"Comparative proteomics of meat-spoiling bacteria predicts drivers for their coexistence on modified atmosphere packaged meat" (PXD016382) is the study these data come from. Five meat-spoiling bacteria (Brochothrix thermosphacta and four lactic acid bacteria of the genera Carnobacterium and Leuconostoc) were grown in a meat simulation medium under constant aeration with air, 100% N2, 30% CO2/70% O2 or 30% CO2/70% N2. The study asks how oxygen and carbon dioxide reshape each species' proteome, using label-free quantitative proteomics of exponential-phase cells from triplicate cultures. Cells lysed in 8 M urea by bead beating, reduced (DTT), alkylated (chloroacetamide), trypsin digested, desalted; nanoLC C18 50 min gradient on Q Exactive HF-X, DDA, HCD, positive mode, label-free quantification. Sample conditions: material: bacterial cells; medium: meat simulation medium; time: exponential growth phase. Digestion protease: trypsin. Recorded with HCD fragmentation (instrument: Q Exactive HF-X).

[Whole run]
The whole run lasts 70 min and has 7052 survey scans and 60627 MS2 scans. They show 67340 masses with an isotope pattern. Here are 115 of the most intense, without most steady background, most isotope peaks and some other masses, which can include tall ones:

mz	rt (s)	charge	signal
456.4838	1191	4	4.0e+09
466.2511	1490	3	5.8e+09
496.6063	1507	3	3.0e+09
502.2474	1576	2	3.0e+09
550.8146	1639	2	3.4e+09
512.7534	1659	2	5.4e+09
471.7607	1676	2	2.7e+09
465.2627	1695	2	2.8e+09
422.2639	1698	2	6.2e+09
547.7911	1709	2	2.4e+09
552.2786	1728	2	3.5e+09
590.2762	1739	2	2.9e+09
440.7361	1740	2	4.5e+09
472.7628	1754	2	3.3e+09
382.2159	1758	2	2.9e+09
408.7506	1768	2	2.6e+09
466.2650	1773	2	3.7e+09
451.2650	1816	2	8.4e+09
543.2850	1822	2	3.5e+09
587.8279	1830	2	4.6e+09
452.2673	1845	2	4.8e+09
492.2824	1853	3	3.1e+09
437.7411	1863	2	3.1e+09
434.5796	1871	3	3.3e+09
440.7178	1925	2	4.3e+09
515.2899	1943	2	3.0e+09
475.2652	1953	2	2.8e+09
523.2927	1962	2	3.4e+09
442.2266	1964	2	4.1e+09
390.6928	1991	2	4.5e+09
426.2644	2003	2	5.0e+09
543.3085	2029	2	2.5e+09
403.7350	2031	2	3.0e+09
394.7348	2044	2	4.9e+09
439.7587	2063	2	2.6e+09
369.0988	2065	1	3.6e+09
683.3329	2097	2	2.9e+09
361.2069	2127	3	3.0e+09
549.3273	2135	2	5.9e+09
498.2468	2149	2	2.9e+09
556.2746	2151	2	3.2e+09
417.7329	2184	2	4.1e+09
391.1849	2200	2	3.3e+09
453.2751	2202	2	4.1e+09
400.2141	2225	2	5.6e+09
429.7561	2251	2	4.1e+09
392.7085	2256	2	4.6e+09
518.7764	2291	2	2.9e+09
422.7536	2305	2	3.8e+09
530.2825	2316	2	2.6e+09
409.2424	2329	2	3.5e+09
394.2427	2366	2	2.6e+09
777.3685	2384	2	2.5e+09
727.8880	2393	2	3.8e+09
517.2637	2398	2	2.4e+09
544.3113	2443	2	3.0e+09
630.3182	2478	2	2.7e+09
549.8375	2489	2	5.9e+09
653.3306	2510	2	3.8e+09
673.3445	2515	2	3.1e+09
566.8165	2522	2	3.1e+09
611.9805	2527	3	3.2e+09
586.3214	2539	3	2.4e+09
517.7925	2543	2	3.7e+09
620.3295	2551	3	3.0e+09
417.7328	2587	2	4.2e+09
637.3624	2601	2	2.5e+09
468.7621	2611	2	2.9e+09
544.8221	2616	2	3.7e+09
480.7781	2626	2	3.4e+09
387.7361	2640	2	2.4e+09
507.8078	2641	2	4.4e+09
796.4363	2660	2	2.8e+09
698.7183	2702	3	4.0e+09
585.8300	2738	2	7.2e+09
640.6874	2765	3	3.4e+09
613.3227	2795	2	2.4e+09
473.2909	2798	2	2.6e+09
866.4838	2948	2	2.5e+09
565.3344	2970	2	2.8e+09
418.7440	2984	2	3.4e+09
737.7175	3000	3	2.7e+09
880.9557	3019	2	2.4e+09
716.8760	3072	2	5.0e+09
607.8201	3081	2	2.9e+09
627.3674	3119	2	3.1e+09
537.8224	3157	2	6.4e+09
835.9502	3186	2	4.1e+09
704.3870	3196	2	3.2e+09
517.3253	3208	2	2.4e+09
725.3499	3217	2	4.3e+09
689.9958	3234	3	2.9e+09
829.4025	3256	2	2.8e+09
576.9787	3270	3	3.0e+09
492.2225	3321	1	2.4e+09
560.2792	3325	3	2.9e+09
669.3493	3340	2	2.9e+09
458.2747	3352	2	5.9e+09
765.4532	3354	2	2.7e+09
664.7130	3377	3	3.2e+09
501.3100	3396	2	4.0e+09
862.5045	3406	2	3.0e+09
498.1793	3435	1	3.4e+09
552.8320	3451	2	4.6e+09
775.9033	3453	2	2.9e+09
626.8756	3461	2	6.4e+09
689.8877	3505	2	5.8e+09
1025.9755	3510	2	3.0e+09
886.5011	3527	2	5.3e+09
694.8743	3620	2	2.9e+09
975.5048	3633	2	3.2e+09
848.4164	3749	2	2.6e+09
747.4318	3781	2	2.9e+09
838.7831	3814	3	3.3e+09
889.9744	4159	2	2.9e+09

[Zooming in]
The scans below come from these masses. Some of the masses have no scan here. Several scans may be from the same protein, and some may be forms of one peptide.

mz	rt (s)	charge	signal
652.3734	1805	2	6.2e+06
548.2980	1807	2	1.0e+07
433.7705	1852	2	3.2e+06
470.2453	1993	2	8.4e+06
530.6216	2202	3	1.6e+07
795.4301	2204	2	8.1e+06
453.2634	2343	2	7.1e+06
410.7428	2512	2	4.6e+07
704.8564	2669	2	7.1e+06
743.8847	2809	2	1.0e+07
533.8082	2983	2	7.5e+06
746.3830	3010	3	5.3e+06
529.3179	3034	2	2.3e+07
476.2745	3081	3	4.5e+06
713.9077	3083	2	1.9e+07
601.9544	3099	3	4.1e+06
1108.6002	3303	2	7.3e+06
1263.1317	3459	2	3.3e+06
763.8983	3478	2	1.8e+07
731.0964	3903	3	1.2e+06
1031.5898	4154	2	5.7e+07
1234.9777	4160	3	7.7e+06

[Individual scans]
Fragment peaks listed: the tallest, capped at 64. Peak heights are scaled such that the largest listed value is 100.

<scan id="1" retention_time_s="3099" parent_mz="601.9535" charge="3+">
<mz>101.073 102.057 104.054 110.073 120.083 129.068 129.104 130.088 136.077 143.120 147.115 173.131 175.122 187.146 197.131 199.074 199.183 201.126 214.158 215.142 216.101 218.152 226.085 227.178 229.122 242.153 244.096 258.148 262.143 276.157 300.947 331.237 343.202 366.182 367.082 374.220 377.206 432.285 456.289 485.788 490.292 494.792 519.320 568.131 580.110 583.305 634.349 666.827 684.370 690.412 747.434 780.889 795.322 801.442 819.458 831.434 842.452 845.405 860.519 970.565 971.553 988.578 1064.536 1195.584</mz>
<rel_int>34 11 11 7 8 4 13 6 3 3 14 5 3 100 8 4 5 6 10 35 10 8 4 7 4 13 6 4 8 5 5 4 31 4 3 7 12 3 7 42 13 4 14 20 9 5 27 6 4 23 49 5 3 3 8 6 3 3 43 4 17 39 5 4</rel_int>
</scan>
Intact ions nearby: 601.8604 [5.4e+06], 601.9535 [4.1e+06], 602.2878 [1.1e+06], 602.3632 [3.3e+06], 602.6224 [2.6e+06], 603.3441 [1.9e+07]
Rank 1: NEDIHMNMESLLTEK 99%
Labelled peaks: y6 (690.41), y1 (147.12), y1-H2O (129.10), y4 (490.29), y3 (377.21), imm E (102.06), imm M (104.05), a2 (216.10), y7 (819.46), imm H (110.07), y11(2+) (666.83), b2 (244.10), y1-NH3 (130.09), y9 (1064.54), y13(2+) (780.89), y2 (276.16), y2-H2O (258.15), b2-H2O (226.09), y10 (1195.58), y7-H2O (801.44), y14(2+) (845.41)

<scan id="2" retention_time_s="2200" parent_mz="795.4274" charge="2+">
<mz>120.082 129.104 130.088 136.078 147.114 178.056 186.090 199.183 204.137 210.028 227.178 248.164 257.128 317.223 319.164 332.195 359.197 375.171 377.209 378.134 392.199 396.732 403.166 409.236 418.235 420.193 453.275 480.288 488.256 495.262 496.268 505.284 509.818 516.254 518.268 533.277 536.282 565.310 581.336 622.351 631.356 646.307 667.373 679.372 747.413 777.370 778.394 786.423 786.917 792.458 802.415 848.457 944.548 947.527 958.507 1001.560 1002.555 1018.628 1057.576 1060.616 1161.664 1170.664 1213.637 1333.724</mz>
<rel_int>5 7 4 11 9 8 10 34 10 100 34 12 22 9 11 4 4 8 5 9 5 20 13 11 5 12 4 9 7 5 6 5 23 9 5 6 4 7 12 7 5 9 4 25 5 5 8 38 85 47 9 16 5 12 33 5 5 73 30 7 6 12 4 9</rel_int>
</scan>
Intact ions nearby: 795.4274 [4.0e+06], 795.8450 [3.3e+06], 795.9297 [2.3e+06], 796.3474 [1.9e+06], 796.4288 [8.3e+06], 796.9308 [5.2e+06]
Rank 1: QGAYIVGVRPGDETK 99%
Labelled peaks: precursor-NH3(2+) (786.92), precursor-H2O(2+) (786.42), y9 (958.51), y10 (1057.58), b3 (257.13), b4-NH3 (403.17), b4 (420.19), y2 (248.16), y11 (1170.66), imm Y (136.08), b2 (186.09), y6 (646.31), y1 (147.11), y12 (1333.72), b5-NH3 (516.25), y7 (802.42), y1-H2O (129.10), b5 (533.28), a4 (392.20), a5 (505.28), y3 (377.21), b9 (944.55), y3-H2O (359.20), b12 (1213.64), y12(2+) (667.37), y1-NH3 (130.09)

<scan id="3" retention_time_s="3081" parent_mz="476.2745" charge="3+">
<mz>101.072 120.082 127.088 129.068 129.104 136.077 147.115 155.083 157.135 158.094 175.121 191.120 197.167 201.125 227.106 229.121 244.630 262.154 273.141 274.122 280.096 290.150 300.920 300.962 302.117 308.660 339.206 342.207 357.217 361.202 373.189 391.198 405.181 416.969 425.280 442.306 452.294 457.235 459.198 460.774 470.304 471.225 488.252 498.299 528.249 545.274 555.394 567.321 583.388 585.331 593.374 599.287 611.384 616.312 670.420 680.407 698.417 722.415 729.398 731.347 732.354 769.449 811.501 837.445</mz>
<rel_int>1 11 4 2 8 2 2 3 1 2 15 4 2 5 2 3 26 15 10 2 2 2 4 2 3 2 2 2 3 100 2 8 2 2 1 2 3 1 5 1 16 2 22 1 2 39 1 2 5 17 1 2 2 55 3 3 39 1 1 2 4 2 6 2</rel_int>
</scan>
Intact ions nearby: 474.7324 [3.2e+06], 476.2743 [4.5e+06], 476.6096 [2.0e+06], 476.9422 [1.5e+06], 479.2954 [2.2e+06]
Rank 1: DLKIDLIAGPESR 99%
Labelled peaks: y6 (616.31), y5 (545.27), b6 (698.42), y4(2+) (244.63), y4 (488.25), b5 (585.33), b4 (470.30), y1 (175.12), y2 (262.15), y5(2+) (273.14), y3 (391.20), b7 (811.50), a2 (201.13), internal GP-CO (127.09), a6 (670.42), b2 (229.12), b4-H2O (452.29), internal GP (155.08), b3 (357.22), b6-H2O (680.41), y5-NH3 (528.25), internal IDL (342.21), y6(2+) (308.66), internal AG (129.07), y4-NH3 (471.23), a4 (442.31), y6-NH3 (599.29), y1-NH3 (158.09), internal PE (227.11), b5-H2O (567.32), y3-H2O (373.19), b3-H2O (339.21), internal AG-CO (101.07), y7 (729.40)

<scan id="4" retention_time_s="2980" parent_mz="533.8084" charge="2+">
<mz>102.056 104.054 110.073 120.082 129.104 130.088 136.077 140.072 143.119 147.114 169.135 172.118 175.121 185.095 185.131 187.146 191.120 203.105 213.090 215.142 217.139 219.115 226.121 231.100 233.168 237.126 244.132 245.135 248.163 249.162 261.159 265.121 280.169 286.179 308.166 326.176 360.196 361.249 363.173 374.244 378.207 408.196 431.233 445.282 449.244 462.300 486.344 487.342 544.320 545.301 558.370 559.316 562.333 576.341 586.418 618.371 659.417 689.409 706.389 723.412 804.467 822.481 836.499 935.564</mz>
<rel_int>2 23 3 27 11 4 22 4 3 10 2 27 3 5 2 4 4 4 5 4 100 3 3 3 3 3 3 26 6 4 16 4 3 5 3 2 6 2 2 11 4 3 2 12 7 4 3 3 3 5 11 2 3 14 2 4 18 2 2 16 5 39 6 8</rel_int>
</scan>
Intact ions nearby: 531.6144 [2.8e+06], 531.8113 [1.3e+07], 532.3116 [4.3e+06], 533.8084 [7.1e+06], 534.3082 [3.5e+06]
Rank 1: MLYTLALNK 99%
Labelled peaks: a2 (217.14), y7 (822.48), b2 (245.14), imm M (104.05), imm Y (136.08), y6 (659.42), y2 (261.16), y4 (445.28), y3 (374.24), y5 (558.37), y1-H2O (129.10), y1 (147.11), y8 (935.56), internal YTLA (449.24), internal LYT-H2O (360.20), y7-H2O (804.47), internal TLA (286.18), internal TL (215.14), internal TL-CO (187.15), y1-NH3 (130.09), internal LYT (378.21), internal YT (265.12), internal YT-CO (237.13), y2-NH3 (244.13), b3 (408.20), internal LA (185.13)
Probably co-isolated: ETLFNTLTK, 2+, precursor 533.80. Ions: b2 (231.10), y2 (248.16), y3 (361.25), y4 (462.30), y5 (576.34), y6 (723.41), y7 (836.50)

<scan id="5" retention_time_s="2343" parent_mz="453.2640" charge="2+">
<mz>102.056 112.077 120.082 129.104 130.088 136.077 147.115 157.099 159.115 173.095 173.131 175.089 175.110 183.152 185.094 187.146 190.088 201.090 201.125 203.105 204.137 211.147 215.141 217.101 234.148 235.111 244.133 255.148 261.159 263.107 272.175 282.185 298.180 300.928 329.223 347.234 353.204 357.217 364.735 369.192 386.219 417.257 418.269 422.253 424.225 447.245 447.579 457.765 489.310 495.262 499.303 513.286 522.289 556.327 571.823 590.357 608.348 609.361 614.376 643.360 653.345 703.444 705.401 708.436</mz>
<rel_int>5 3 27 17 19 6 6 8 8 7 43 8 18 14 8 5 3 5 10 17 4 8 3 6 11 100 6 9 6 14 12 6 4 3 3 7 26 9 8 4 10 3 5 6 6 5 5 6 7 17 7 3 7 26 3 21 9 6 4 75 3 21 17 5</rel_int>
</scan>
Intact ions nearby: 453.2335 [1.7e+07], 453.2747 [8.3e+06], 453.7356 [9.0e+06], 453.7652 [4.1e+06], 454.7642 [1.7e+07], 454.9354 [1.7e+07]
Rank 1: SLPLAYNK 99%
Labelled peaks: a2 (173.13), y6(2+) (353.20), y1-NH3 (130.09), y4 (495.26), y1-H2O (129.10), y6 (705.40), b2 (201.13), y5 (608.35), y2 (261.16), imm Y (136.08), y1 (147.12), internal PLA (282.19), y3 (424.23), y2-NH3 (244.13), b3 (298.18)
Probably co-isolated: TTLTAAISK, 2+, precursor 453.27. Ions: b2 (203.11), y2 (234.15), y3 (347.23), y4 (418.27), y5 (489.31), y6 (590.36), y7 (703.44)

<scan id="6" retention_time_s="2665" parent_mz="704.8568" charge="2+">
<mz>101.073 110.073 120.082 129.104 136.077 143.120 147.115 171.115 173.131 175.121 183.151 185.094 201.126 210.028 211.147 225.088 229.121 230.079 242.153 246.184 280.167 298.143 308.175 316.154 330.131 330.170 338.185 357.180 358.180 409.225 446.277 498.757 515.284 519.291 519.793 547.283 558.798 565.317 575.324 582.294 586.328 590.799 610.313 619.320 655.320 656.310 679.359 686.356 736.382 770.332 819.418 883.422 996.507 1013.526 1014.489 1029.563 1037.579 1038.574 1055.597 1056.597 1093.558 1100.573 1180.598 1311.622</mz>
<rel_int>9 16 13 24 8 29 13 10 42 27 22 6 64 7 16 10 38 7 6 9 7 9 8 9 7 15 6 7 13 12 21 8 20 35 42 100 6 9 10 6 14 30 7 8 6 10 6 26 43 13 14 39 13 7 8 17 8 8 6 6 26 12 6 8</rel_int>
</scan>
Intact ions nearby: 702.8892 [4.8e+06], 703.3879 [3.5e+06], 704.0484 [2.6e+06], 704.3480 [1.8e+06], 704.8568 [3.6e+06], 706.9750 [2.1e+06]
Rank 1: DLSPLM(+15.99)GNGVAYR 99%
Labelled peaks: y10(2+) (547.28), a2 (201.13), y7 (736.38), y8 (883.42), b2 (229.12), y11(2+) (590.80), internal VA-CO (143.12), y1 (175.12), y10 (1093.56), internal PL-CO (183.15), y10-CH4SO(2+) (515.28), y10-CH4SO (1029.56), internal PL (211.15), y8-CH4SO (819.42), y9 (996.51), y3 (409.23), internal VA (171.12), b3 (316.15), y5 (565.32), b3-H2O (298.14), imm Y (136.08), y9(2+) (498.76), y11 (1180.60), b6-H2O (655.32), internal SP (185.09), y11-CH4SO(2+) (558.80), y2 (338.19), y6 (679.36)

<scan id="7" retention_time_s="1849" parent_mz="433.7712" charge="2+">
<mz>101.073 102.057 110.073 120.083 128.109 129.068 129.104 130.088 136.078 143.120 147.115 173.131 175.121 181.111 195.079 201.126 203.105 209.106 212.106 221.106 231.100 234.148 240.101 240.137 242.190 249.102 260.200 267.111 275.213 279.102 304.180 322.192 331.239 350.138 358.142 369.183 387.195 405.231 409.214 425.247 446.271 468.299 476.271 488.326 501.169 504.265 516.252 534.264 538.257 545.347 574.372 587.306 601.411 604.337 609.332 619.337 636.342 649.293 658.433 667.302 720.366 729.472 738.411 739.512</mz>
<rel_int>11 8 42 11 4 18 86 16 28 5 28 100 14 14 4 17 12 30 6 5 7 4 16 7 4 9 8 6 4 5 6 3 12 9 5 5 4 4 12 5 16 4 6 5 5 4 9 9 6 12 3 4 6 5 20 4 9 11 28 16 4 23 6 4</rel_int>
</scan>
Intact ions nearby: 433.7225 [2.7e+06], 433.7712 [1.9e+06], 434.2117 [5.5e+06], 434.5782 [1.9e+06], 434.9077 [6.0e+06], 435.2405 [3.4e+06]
Rank 1: HAIVASIR 99%
Labelled peaks: imm H (110.07), b2 (209.11), y6 (658.43), y7 (729.47), y1 (175.12), a2 (181.11), y5 (545.35), b3-H2O (304.18), b3 (322.19)

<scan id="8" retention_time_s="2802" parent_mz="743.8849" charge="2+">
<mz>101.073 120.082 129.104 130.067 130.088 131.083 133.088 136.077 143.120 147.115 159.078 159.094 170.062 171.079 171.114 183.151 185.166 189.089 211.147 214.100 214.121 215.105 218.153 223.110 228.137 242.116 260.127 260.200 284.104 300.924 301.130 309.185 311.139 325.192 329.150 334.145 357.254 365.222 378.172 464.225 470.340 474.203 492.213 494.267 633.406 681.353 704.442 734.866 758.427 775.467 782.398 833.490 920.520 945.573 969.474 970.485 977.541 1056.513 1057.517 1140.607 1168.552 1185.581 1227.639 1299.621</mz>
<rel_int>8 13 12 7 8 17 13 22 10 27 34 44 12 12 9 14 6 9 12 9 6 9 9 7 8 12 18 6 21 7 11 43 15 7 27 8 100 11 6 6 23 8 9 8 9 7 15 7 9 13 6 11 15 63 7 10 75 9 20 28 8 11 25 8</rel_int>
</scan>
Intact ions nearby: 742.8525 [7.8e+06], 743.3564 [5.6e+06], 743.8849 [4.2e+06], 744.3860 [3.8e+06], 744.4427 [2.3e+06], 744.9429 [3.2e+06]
Rank 1: SATSYGSEAYLPLK 99%
Labelled peaks: y3 (357.25), y9 (977.54), b2 (159.08), y10 (1140.61), y1 (147.12), b4-H2O (329.15), y11 (1227.64), y4 (470.34), imm Y (136.08), b3 (260.13), a2 (131.08), y8 (920.52), y6 (704.44), internal LP-CO (183.15), y1-H2O (129.10), internal TS-H2O (171.08), b3-H2O (242.12), internal LP (211.15), y7 (833.49), b5-H2O (492.21), internal TS (189.09), y5 (633.41), y1-NH3 (130.09), y2 (260.20)
Probably co-isolated: WNQSSTTWEFAK, 2+, precursor 742.85. Ions: y2 (218.15), y3 (365.22), y4 (494.27), y8 (969.47), y9 (1056.51)

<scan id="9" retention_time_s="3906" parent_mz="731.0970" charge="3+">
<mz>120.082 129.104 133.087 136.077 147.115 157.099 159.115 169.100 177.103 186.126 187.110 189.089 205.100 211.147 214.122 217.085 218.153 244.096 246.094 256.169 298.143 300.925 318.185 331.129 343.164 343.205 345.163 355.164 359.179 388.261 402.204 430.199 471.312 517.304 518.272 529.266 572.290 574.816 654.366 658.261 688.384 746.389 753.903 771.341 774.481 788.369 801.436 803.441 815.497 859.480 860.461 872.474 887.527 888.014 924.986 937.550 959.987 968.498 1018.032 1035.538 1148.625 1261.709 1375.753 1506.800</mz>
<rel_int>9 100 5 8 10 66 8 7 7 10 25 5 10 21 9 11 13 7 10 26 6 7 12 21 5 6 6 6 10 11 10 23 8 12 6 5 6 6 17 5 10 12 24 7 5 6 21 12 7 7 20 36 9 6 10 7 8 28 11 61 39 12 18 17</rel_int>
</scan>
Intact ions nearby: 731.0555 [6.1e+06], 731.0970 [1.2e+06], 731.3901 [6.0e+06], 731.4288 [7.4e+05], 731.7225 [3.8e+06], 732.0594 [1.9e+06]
Rank 1: unassigned

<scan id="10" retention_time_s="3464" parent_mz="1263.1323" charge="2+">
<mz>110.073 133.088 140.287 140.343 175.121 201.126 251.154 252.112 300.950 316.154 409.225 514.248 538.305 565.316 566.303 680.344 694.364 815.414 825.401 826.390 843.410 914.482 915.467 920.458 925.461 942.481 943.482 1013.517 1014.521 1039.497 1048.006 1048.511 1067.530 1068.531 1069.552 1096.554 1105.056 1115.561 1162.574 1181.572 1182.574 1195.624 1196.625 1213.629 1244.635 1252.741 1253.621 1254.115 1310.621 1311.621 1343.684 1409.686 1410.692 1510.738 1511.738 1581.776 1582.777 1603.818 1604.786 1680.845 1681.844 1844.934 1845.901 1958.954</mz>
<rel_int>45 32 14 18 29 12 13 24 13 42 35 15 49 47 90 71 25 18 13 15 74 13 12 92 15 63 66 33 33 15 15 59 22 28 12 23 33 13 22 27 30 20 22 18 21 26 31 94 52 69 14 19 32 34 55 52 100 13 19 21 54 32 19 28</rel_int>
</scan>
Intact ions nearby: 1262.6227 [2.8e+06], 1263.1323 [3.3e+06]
Rank 1: TVDLHNYVATVENFPEEGVSFR with an M+2 precursor 99%
Labelled peaks: y14 iso1 (1582.78), precursor-NH3(2+) iso1 (1254.12), y8 (920.46), b5 (566.30), b7 (843.41), b6 (680.34), y11 iso1 (1311.62), b8 iso1 (943.48), b8 (942.48), y18(2+) iso1 (1048.51), y13 iso1 (1511.74), y15 iso1 (1681.84), y14 (1581.78), y11 (1310.62), a5 (538.31), y5 (565.32), imm H (110.07), b3 (316.15), y3 (409.23), y13 (1510.74), b9 iso1 (1014.52), b9 (1013.52), y12 iso1 (1410.69), precursor-NH3(2+) (1253.62), y10 iso1 (1182.57), y1 (175.12), y9 iso1 (1068.53), b17 (1958.95), y10 (1181.57), y6 (694.36), internal HN (252.11), b10-H2O (1096.55), y9 (1067.53), b11-H2O iso1 (1196.63), y15 (1680.85), b11-H2O (1195.62), y12 (1409.69), a7 (815.41), b11 (1213.63), b8-NH3 (925.46), y18(2+) (1048.01), y18-NH3(2+) (1039.50), internal HNYV (514.25), b7-NH3 (826.39), internal LH (251.15), a8 (914.48), b7-H2O (825.40), b2 (201.13)

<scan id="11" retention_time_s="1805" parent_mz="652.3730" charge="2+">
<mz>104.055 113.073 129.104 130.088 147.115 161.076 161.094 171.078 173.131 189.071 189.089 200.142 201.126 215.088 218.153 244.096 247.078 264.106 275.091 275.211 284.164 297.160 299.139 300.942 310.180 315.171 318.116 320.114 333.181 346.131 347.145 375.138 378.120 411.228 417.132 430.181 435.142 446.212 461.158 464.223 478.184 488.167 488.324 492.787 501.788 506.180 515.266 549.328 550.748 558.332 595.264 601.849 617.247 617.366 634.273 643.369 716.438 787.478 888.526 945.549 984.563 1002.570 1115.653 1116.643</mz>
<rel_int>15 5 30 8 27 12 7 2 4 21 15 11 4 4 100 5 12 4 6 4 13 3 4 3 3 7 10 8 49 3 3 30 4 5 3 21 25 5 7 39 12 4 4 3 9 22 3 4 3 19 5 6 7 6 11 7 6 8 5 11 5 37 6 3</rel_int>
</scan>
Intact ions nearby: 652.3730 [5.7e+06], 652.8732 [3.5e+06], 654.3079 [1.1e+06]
Rank 1: TSIGGTAVENVKK 99%
Labelled peaks: y10 (1002.57), y1-H2O (129.10), y1 (147.12), y11(2+) (558.33), b2 (189.09), b3-H2O (284.16), y9 (945.55), y10(2+) (501.79), y7 (787.48), y1-NH3 (130.09), precursor-H2O(2+) (643.37), internal SIGG (315.17), a2 (161.09), y11 (1115.65), y6 (716.44), y5 (617.37), y12(2+) (601.85), y10-H2O (984.56), y8 (888.53), y11-H2O(2+) (549.33), y4 (488.32), y2 (275.21), y10-H2O(2+) (492.79), b2-H2O (171.08)

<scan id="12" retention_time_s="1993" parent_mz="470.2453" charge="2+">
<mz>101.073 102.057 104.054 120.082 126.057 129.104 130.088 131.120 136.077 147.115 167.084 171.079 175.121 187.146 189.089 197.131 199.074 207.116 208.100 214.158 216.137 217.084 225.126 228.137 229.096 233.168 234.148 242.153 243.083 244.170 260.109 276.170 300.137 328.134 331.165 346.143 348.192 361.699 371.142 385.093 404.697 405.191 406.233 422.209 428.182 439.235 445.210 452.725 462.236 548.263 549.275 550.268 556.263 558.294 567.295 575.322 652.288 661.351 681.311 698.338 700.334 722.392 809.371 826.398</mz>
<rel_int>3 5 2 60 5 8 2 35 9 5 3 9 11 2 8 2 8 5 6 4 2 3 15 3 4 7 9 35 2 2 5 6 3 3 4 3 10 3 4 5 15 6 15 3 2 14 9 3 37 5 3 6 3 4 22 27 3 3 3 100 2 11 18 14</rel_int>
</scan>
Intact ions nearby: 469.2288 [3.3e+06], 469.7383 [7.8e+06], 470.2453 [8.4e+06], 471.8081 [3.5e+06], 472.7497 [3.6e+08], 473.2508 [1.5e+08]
Rank 1: LQMQYTR 99%
Labelled peaks: y5 (698.34), b2 (242.15), y4 (567.30), y6-NH3 (809.37), y6-H2O(2+) (404.70), b2-NH3 (225.13), y3 (439.24), y6 (826.40), y1 (175.12), imm Y (136.08), y2 (276.17), y6-NH3(2+) (405.19), y4-NH3 (550.27), internal QM (260.11), a2 (214.16), y3-NH3 (422.21), y5-NH3 (681.31), imm Q (101.07), imm M (104.05)
Probably co-isolated: ESFLNNSK, 2+, precursor 469.74. Ions: y1 (147.12), b2 (217.08), y2 (234.15), y3 (348.19), y4 (462.24), y5 (575.32), y6 (722.39)

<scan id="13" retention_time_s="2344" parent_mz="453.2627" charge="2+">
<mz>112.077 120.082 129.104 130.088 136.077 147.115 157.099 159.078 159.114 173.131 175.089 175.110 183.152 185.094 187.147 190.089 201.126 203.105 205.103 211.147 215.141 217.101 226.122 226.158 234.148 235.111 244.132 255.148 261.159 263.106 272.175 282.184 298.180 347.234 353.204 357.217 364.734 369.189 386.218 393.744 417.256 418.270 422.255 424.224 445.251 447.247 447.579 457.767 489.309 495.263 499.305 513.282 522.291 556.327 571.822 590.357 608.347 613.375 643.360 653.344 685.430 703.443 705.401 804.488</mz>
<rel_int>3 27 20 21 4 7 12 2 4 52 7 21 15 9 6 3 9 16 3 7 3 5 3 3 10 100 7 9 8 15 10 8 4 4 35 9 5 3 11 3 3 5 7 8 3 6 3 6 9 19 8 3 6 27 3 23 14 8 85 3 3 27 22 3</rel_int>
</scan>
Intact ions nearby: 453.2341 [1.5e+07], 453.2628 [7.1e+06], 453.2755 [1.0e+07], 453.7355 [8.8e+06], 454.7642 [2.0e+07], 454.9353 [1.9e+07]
Same precursor as scan 5 and at about the same time. Shared peaks include scan 5's b3, y1, y2, y3, y4, y5, y6 and y6(2+).
Rank 1: SLPLAYNK 99%
Labelled peaks: a2 (173.13), y6(2+) (353.20), y6 (705.40), y1-NH3 (130.09), y1-H2O (129.10), y4 (495.26), y5 (608.35), b2 (201.13), y2 (261.16), internal PLA (282.18), y3 (424.22), y2-NH3 (244.13), y1 (147.12), b3 (298.18), imm Y (136.08), internal PLAY (445.25)
Probably co-isolated: TTLTAAISK, 2+, precursor 453.27. Ions: b2 (203.11), y2 (234.15), y3 (347.23), y4 (418.27), y5 (489.31), y6 (590.36), y7 (703.44), y8 (804.49)

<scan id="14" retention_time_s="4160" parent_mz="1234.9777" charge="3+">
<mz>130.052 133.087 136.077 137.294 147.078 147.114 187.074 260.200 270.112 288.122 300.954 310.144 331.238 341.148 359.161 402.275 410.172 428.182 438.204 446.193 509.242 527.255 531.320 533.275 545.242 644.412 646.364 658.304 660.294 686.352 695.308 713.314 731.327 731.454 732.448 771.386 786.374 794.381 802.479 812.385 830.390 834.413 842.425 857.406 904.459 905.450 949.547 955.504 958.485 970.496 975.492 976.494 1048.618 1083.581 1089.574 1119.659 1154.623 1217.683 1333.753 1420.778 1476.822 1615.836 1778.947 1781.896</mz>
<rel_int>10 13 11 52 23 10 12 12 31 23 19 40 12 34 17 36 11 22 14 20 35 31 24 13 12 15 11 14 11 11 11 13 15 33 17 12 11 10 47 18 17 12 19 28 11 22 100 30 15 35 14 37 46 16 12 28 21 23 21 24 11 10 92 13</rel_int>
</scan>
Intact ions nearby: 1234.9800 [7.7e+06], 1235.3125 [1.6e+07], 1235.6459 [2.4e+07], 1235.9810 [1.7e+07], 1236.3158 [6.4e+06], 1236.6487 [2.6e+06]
Rank 1: unidentified

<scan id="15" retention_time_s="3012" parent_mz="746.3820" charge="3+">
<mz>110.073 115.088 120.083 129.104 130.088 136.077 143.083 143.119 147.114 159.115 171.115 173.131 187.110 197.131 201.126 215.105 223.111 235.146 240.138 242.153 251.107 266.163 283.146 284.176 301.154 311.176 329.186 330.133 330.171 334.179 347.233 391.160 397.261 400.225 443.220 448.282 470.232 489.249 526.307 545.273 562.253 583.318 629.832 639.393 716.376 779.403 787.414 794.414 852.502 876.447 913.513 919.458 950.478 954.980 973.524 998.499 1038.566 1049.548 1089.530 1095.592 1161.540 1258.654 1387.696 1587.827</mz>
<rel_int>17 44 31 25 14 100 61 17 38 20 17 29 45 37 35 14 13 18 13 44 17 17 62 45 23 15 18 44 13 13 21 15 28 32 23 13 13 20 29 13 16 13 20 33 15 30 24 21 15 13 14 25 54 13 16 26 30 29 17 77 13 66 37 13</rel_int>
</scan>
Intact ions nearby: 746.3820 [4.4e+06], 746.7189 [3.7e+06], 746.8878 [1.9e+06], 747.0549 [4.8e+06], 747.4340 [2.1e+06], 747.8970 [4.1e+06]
Rank 1: AAVSASYSLEYGGENVLEIHK 99%
Labelled peaks: imm Y (136.08), y10 (1095.59), y11 (1258.65), b2 (143.08), y2 (284.18), internal VS (187.11), b3 (242.15), a2 (115.09), y1 (147.11), y12 (1387.70), internal SL (201.13), y5 (639.39), b5 (400.23), y9 (1038.57), y4 (526.31), internal SL-CO (173.13), y3 (397.26), y18(2+) (998.50), y1-H2O (129.10), y16(2+) (919.46), y14(2+) (794.41), y11(2+) (629.83), internal VS-CO (159.12), b4 (329.19), internal AV-CO (143.12), internal SY (251.11), imm H (110.07), y2-H2O (266.16), internal AV (171.12), b4-H2O (311.18), y7 (852.50), y1-NH3 (130.09), internal SLE (330.17), internal SY-CO (223.11), y17(2+) (954.98), y14 (1587.83)
Probably co-isolated: DVDIVYANIGAEGR, 2+, precursor 746.39. Ions: b2 (215.11), b3 (330.13), b4 (443.22), y5 (489.25), y7 (716.38), y8 (787.41), y9 (950.48), y10 (1049.55)

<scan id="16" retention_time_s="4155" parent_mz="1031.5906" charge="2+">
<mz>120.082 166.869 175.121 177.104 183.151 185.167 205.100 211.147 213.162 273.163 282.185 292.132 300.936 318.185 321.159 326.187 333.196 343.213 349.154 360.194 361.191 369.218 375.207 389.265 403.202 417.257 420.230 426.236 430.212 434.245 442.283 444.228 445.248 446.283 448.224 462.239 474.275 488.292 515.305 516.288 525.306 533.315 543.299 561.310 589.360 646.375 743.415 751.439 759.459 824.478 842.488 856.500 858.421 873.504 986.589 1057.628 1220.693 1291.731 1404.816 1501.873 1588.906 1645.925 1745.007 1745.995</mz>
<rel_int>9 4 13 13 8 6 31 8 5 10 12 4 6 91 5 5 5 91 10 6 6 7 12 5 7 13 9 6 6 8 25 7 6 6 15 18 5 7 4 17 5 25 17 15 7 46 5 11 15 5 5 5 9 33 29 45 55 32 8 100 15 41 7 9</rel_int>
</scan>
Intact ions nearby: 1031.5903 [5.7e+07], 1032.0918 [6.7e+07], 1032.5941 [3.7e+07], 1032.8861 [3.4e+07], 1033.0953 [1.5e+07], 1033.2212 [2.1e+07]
Rank 1: GFIVGSPLAYALNIGFVPAR 99%
Labelled peaks: y14 (1501.87), b3 (318.19), y3 (343.21), y11 (1220.69), y6 (646.38), y10 (1057.63), y16 (1645.93), y8 (873.50), y12 (1291.73), b2 (205.10), y9 (986.59), y4 (442.28), a6 (533.32), internal YALN (462.24), b6-H2O (543.30), internal PLAYA (516.29), y7 (759.46), y15 (1588.91), b6 (561.31), a2 (177.10), b4 (417.26), y1 (175.12), internal PLA (282.19), y14(2+) (751.44), y17 iso1 (1746.00), imm F (120.08), y13 (1404.82), internal PL-CO (183.15), internal PL (211.15), y17 (1745.01), internal SPLA (369.22), internal IV-CO (185.17), internal PLAY (445.25), a5 (446.28), internal IV (213.16), b9 (842.49), y3-NH3 (326.19), b5 (474.28), b9-H2O (824.48)

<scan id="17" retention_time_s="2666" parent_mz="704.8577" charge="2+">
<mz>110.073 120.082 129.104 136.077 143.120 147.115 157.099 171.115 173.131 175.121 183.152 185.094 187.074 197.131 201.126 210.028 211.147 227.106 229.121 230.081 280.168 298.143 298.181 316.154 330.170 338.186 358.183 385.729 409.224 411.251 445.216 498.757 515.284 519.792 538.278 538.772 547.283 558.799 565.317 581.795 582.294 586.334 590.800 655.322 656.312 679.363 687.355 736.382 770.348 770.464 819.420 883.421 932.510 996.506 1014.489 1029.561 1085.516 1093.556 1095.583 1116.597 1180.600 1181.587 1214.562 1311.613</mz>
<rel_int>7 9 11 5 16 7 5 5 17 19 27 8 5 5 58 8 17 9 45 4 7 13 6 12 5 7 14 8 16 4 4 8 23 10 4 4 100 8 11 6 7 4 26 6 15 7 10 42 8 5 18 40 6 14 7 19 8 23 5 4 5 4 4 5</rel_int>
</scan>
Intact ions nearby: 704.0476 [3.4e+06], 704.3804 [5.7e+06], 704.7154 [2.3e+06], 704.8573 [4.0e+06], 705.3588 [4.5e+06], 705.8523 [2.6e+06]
Same precursor as scan 6 and at about the same time. Recurring here: that scan's y7, y8, y9, y9(2+), y10, y10(2+), y11 and y11(2+).
Rank 1: DLSPLM(+15.99)GNGVAYR 99%
Labelled peaks: y10(2+) (547.28), a2 (201.13), b2 (229.12), y7 (736.38), y8 (883.42), internal PL-CO (183.15), y11(2+) (590.80), y10 (1093.56), y10-CH4SO(2+) (515.28), y1 (175.12), y10-CH4SO (1029.56), y8-CH4SO (819.42), internal PL (211.15), internal VA-CO (143.12), y3 (409.22), internal PLM(+15.99) (358.18), y9 (996.51), b3-H2O (298.14), b3 (316.15), internal GV-CO (129.10), y5 (565.32), y9(2+) (498.76), internal SP (185.09), y11-CH4SO(2+) (558.80), internal LSP-H2O (280.17), y2 (338.19), y6 (679.36), y11-H2O(2+) iso1 (582.29), y9-CH4SO (932.51), internal LSP (298.18), y11-H2O(2+) (581.80), b6-H2O (655.32), internal VA (171.12), imm Y (136.08), y11 (1180.60), internal GV (157.10), y11-CH4SO (1116.60), internal SPLM(+15.99) (445.22), y10-NH3(2+) (538.77)

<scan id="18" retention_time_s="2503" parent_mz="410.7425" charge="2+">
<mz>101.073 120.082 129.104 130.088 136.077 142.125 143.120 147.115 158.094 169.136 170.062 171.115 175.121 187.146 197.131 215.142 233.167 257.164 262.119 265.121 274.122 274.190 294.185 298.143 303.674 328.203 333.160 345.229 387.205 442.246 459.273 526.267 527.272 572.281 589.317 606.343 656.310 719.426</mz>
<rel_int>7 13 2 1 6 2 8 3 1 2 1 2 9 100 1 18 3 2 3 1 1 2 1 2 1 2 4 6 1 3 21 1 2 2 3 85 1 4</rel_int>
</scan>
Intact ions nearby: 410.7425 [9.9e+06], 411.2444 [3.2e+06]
Rank 1: TLFNAVR 99%
Labelled peaks: a2 (187.15), y5 (606.34), y4 (459.27), b2 (215.14), imm F (120.08), y1 (175.12), internal AV-CO (143.12), y3 (345.23), y6 (719.43), internal FNA (333.16), y5-NH3 (589.32), y4-NH3 (442.25), internal FN (262.12), y2 (274.19), internal AV (171.12), y3-NH3 (328.20), y2-NH3 (257.16), b2-H2O (197.13), y1-NH3 (158.09), y5(2+) (303.67)

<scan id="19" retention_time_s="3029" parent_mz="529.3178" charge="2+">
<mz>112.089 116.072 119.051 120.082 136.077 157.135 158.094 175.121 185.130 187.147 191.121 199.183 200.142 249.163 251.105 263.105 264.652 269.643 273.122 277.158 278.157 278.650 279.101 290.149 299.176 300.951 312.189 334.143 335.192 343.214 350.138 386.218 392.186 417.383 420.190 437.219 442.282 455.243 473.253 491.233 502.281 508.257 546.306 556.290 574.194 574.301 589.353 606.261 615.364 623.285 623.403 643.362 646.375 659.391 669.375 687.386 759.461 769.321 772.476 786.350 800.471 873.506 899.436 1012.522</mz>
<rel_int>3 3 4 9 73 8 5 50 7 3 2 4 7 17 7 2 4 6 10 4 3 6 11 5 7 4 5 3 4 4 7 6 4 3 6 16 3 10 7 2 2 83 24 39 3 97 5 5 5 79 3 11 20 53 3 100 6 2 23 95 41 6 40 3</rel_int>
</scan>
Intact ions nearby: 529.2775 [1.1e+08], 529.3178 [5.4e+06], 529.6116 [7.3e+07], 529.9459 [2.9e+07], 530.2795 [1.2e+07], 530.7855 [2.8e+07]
Relative to scan 16, the neutral mass is about 1004.55 Da lighter. The peaks in common include scan 16's y1, y3, y4, y6, y7 and y8.
Rank 1: ALNIGFVPAR 90%
Labelled peaks: y1 (175.12), y6 (646.38), imm F (120.08), a2 (157.14), b2 (185.13), b3 (299.18), y7 (759.46), y8 (873.51), y5 (589.35), y1-NH3 (158.09), y3 (343.21), y4 (442.28), imm R-NH3 (112.09)

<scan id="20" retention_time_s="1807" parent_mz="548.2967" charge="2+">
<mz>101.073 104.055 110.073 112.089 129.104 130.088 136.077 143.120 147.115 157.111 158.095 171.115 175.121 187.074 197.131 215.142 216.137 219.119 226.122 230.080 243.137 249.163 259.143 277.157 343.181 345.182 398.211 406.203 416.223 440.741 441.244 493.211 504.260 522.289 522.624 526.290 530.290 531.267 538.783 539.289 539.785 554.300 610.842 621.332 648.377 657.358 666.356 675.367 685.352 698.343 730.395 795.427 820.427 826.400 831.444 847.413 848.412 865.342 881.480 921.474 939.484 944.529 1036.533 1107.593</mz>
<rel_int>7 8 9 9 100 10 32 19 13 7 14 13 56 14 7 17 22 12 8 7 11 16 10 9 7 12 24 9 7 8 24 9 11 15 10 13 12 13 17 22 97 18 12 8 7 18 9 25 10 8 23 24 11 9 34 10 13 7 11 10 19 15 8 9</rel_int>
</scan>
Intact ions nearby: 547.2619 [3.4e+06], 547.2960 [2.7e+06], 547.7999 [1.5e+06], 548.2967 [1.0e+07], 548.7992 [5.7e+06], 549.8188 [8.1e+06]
Relative to scan 12, this peptide measures about 156.10 Da heavier. The peaks in common include scan 12's y1, y5 and y6.
Rank 1: RLQMQYTR 99%
Labelled peaks: precursor-NH3(2+) (539.79), y1 (175.12), imm Y (136.08), precursor-H2O(2+) (539.29), y7 (939.48), b5 (657.36), y1-NH3 (158.10), b6 (820.43), b7 (921.47), y2-NH3 (259.14), y6 (826.40), imm R-NH3 (112.09), imm M (104.06), y5 (698.34), y1-H2O (157.11), imm Q (101.07)

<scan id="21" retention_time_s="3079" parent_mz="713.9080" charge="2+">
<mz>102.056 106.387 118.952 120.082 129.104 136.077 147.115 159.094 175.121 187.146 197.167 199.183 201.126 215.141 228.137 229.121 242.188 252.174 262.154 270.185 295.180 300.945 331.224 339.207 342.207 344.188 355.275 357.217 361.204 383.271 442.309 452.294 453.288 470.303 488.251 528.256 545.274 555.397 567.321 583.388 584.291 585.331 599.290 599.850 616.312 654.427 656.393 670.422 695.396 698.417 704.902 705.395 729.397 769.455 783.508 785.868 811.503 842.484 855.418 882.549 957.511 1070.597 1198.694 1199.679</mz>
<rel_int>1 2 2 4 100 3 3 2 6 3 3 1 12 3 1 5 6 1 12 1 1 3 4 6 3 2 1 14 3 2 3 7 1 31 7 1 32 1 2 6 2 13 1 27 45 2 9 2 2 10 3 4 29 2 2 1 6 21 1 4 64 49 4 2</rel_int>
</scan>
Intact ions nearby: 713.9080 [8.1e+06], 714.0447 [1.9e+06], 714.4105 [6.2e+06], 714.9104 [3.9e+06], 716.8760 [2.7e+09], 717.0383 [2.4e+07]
Same neutral mass as scan 3, at another charge and at about the same time. Recurring here: scan 3's b6, b7, y1, y2, y4, y5, y6 and y7.
Rank 1: DLKIDLIAGPESR 99%
Labelled peaks: y9 (957.51), y10 (1070.60), y6 (616.31), y5 (545.27), b4 (470.30), y7 (729.40), y11(2+) (599.85), y8 (842.48), b3 (357.22), b5 (585.33), a2 (201.13), y2 (262.15), b6 (698.42), y12(2+) (656.39), b4-H2O (452.29), y4 (488.25), y1 (175.12), b3-H2O (339.21), b7 (811.50), internal LK (242.19), b2 (229.12), y11 (1198.69), precursor-NH3(2+) (705.40), internal IDL (342.21), a4 (442.31), precursor-H2O(2+) (704.90), b5-H2O (567.32), a6 (670.42), a7 (783.51), internal LKI (355.28), y6-NH3 (599.29), imm E (102.06)

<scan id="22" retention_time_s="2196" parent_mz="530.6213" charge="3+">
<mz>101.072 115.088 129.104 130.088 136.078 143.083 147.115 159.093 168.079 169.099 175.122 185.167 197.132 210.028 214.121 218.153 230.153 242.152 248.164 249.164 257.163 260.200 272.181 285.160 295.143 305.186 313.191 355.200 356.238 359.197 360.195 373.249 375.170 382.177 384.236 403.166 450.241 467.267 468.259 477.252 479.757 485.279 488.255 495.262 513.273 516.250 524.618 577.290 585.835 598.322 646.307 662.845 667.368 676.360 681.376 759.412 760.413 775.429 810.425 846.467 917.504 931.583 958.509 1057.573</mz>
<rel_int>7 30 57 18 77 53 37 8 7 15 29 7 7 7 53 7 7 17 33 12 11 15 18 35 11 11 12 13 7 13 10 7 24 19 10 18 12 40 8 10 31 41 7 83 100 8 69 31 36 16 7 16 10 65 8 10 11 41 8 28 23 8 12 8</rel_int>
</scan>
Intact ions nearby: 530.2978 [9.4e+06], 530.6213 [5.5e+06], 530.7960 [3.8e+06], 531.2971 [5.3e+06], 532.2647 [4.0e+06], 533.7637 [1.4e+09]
Same neutral mass as scan 2, in a different charge state and at about the same time. Shared peaks include scan 2's y1, y2, y6, y9, y10 and y12(2+).
Rank 1: QGAYIVGVRPGDETK 99%
Labelled peaks: imm Y (136.08), precursor-H2O(3+) (524.62), y1-H2O (129.10), y1 (147.12), y11(2+) (585.84), y2 (248.16), y9(2+) (479.76), b4-NH3 (403.17), y1-NH3 (130.09), b12-H2O(2+) (598.32), b13-H2O(2+) (662.85), y3-H2O (359.20), y9 (958.51), y12(2+) (667.37), y10 (1057.57), b5-NH3 (516.25), a1 (101.07), y2-H2O (230.15), b2-H2O (168.08), y6 (646.31)
Probably co-isolated: AAAAVVSDDLK, 2+, precursor 530.30. Ions: b2 (143.08), b3 (214.12), y2 (260.20), b4 (285.16), y5 (577.29), y6 (676.36), y7 (775.43), y8 (846.47), y9 (917.50)

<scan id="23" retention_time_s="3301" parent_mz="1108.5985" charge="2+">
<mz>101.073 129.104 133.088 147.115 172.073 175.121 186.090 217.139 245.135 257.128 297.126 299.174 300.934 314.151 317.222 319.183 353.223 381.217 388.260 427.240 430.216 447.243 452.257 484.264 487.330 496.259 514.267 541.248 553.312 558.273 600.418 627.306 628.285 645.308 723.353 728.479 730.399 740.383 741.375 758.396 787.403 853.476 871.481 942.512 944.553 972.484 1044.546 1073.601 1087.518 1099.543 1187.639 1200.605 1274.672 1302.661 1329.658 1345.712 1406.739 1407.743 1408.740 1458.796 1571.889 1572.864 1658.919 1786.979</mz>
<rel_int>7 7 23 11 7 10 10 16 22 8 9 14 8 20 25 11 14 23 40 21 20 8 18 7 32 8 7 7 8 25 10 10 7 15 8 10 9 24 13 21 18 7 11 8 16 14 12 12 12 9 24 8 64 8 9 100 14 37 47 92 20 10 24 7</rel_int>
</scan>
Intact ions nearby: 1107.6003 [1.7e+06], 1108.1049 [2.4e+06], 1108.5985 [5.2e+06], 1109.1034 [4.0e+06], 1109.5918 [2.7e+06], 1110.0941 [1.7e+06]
Rank 1: MLGQQSIIASNESEQIVAGLK 99%
Labelled peaks: y13 (1345.71), y14 (1458.80), y12 (1274.67), y4 (388.26), y5 (487.33), b5 (558.27), y3 (317.22), y11 (1187.64), y16 (1658.92), b7-H2O (740.38), b2 (245.14), b7 (758.40), internal GQQ (314.15), b4 (430.22), y15 (1571.89), a2 (217.14), y9 (944.55), b6 (645.31), internal LGQ (299.17), b7-NH3 (741.38), y10 (1073.60), b8 (871.48), y1 (147.12), internal GQ (186.09), b6-H2O (627.31), y6 (600.42), y7 (728.48), a7 (730.40), internal QQ (257.13), b9 (942.51), b8-H2O (853.48), imm Q (101.07), y17 (1786.98), b6-NH3 (628.29), y1-H2O (129.10), b5-NH3 (541.25)

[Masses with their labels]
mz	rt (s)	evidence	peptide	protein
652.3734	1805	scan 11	TSIGGTAVENVKK	argH
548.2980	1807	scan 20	RLQMQYTR	secY
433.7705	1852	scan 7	HAIVASIR	Amino acid permease (A0AB35G0I8)
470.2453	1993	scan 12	LQMQYTR	secY
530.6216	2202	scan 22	QGAYIVGVRPGDETK	secY
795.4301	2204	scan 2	QGAYIVGVRPGDETK	secY
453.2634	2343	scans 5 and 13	SLPLAYNK	argH
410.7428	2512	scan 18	TLFNAVR	secY
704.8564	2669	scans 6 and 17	DLSPLM(+15.99)GNGVAYR	apt
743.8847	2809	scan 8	SATSYGSEAYLPLK	secY
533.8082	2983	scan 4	MLYTLALNK	Amino acid permease (A0AB35G0I8)
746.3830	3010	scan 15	AAVSASYSLEYGGENVLEIHK	apt
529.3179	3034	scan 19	ALNIGFVPAR	apt
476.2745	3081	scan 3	DLKIDLIAGPESR	apt
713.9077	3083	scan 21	DLKIDLIAGPESR	apt
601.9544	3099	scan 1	NEDIHMNMESLLTEK	argH
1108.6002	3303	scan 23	MLGQQSIIASNESEQIVAGLK	argH
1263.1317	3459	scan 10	TVDLHNYVATVENFPEEGVSFR with an M+2 precursor	apt
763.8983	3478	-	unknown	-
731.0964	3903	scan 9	unknown	-
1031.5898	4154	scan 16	GFIVGSPLAYALNIGFVPAR	apt
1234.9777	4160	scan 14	unknown	-

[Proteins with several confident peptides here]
- Scans 1, 5, 11, 13 and 23: 4 peptides of Argininosuccinate lyase (argH, A0AB35FWX6). These scans cover residues 46-66, 83-97, 314-321 and 437-449 of its 461 residues.
- Scans 2, 8, 12, 18, 20 and 22: 5 peptides of Protein translocase subunit SecY (secY, A0AB35FZV1). These scans cover residues 4-10, 242-263 and 345-359 of its 444 residues.
- Scans 3, 6, 10, 15, 16, 17, 19 and 21: 6 peptides of Adenine phosphoribosyltransferase (apt, A0ABM9V232). These scans cover residues 2-36, 48-80 and 88-108 of its 176 residues.
- Scans 4 and 7: 2 peptides of Amino acid permease (KII88_07100, A0AB35G0I8). These scans cover residues 232-239 and 310-318 of its 460 residues.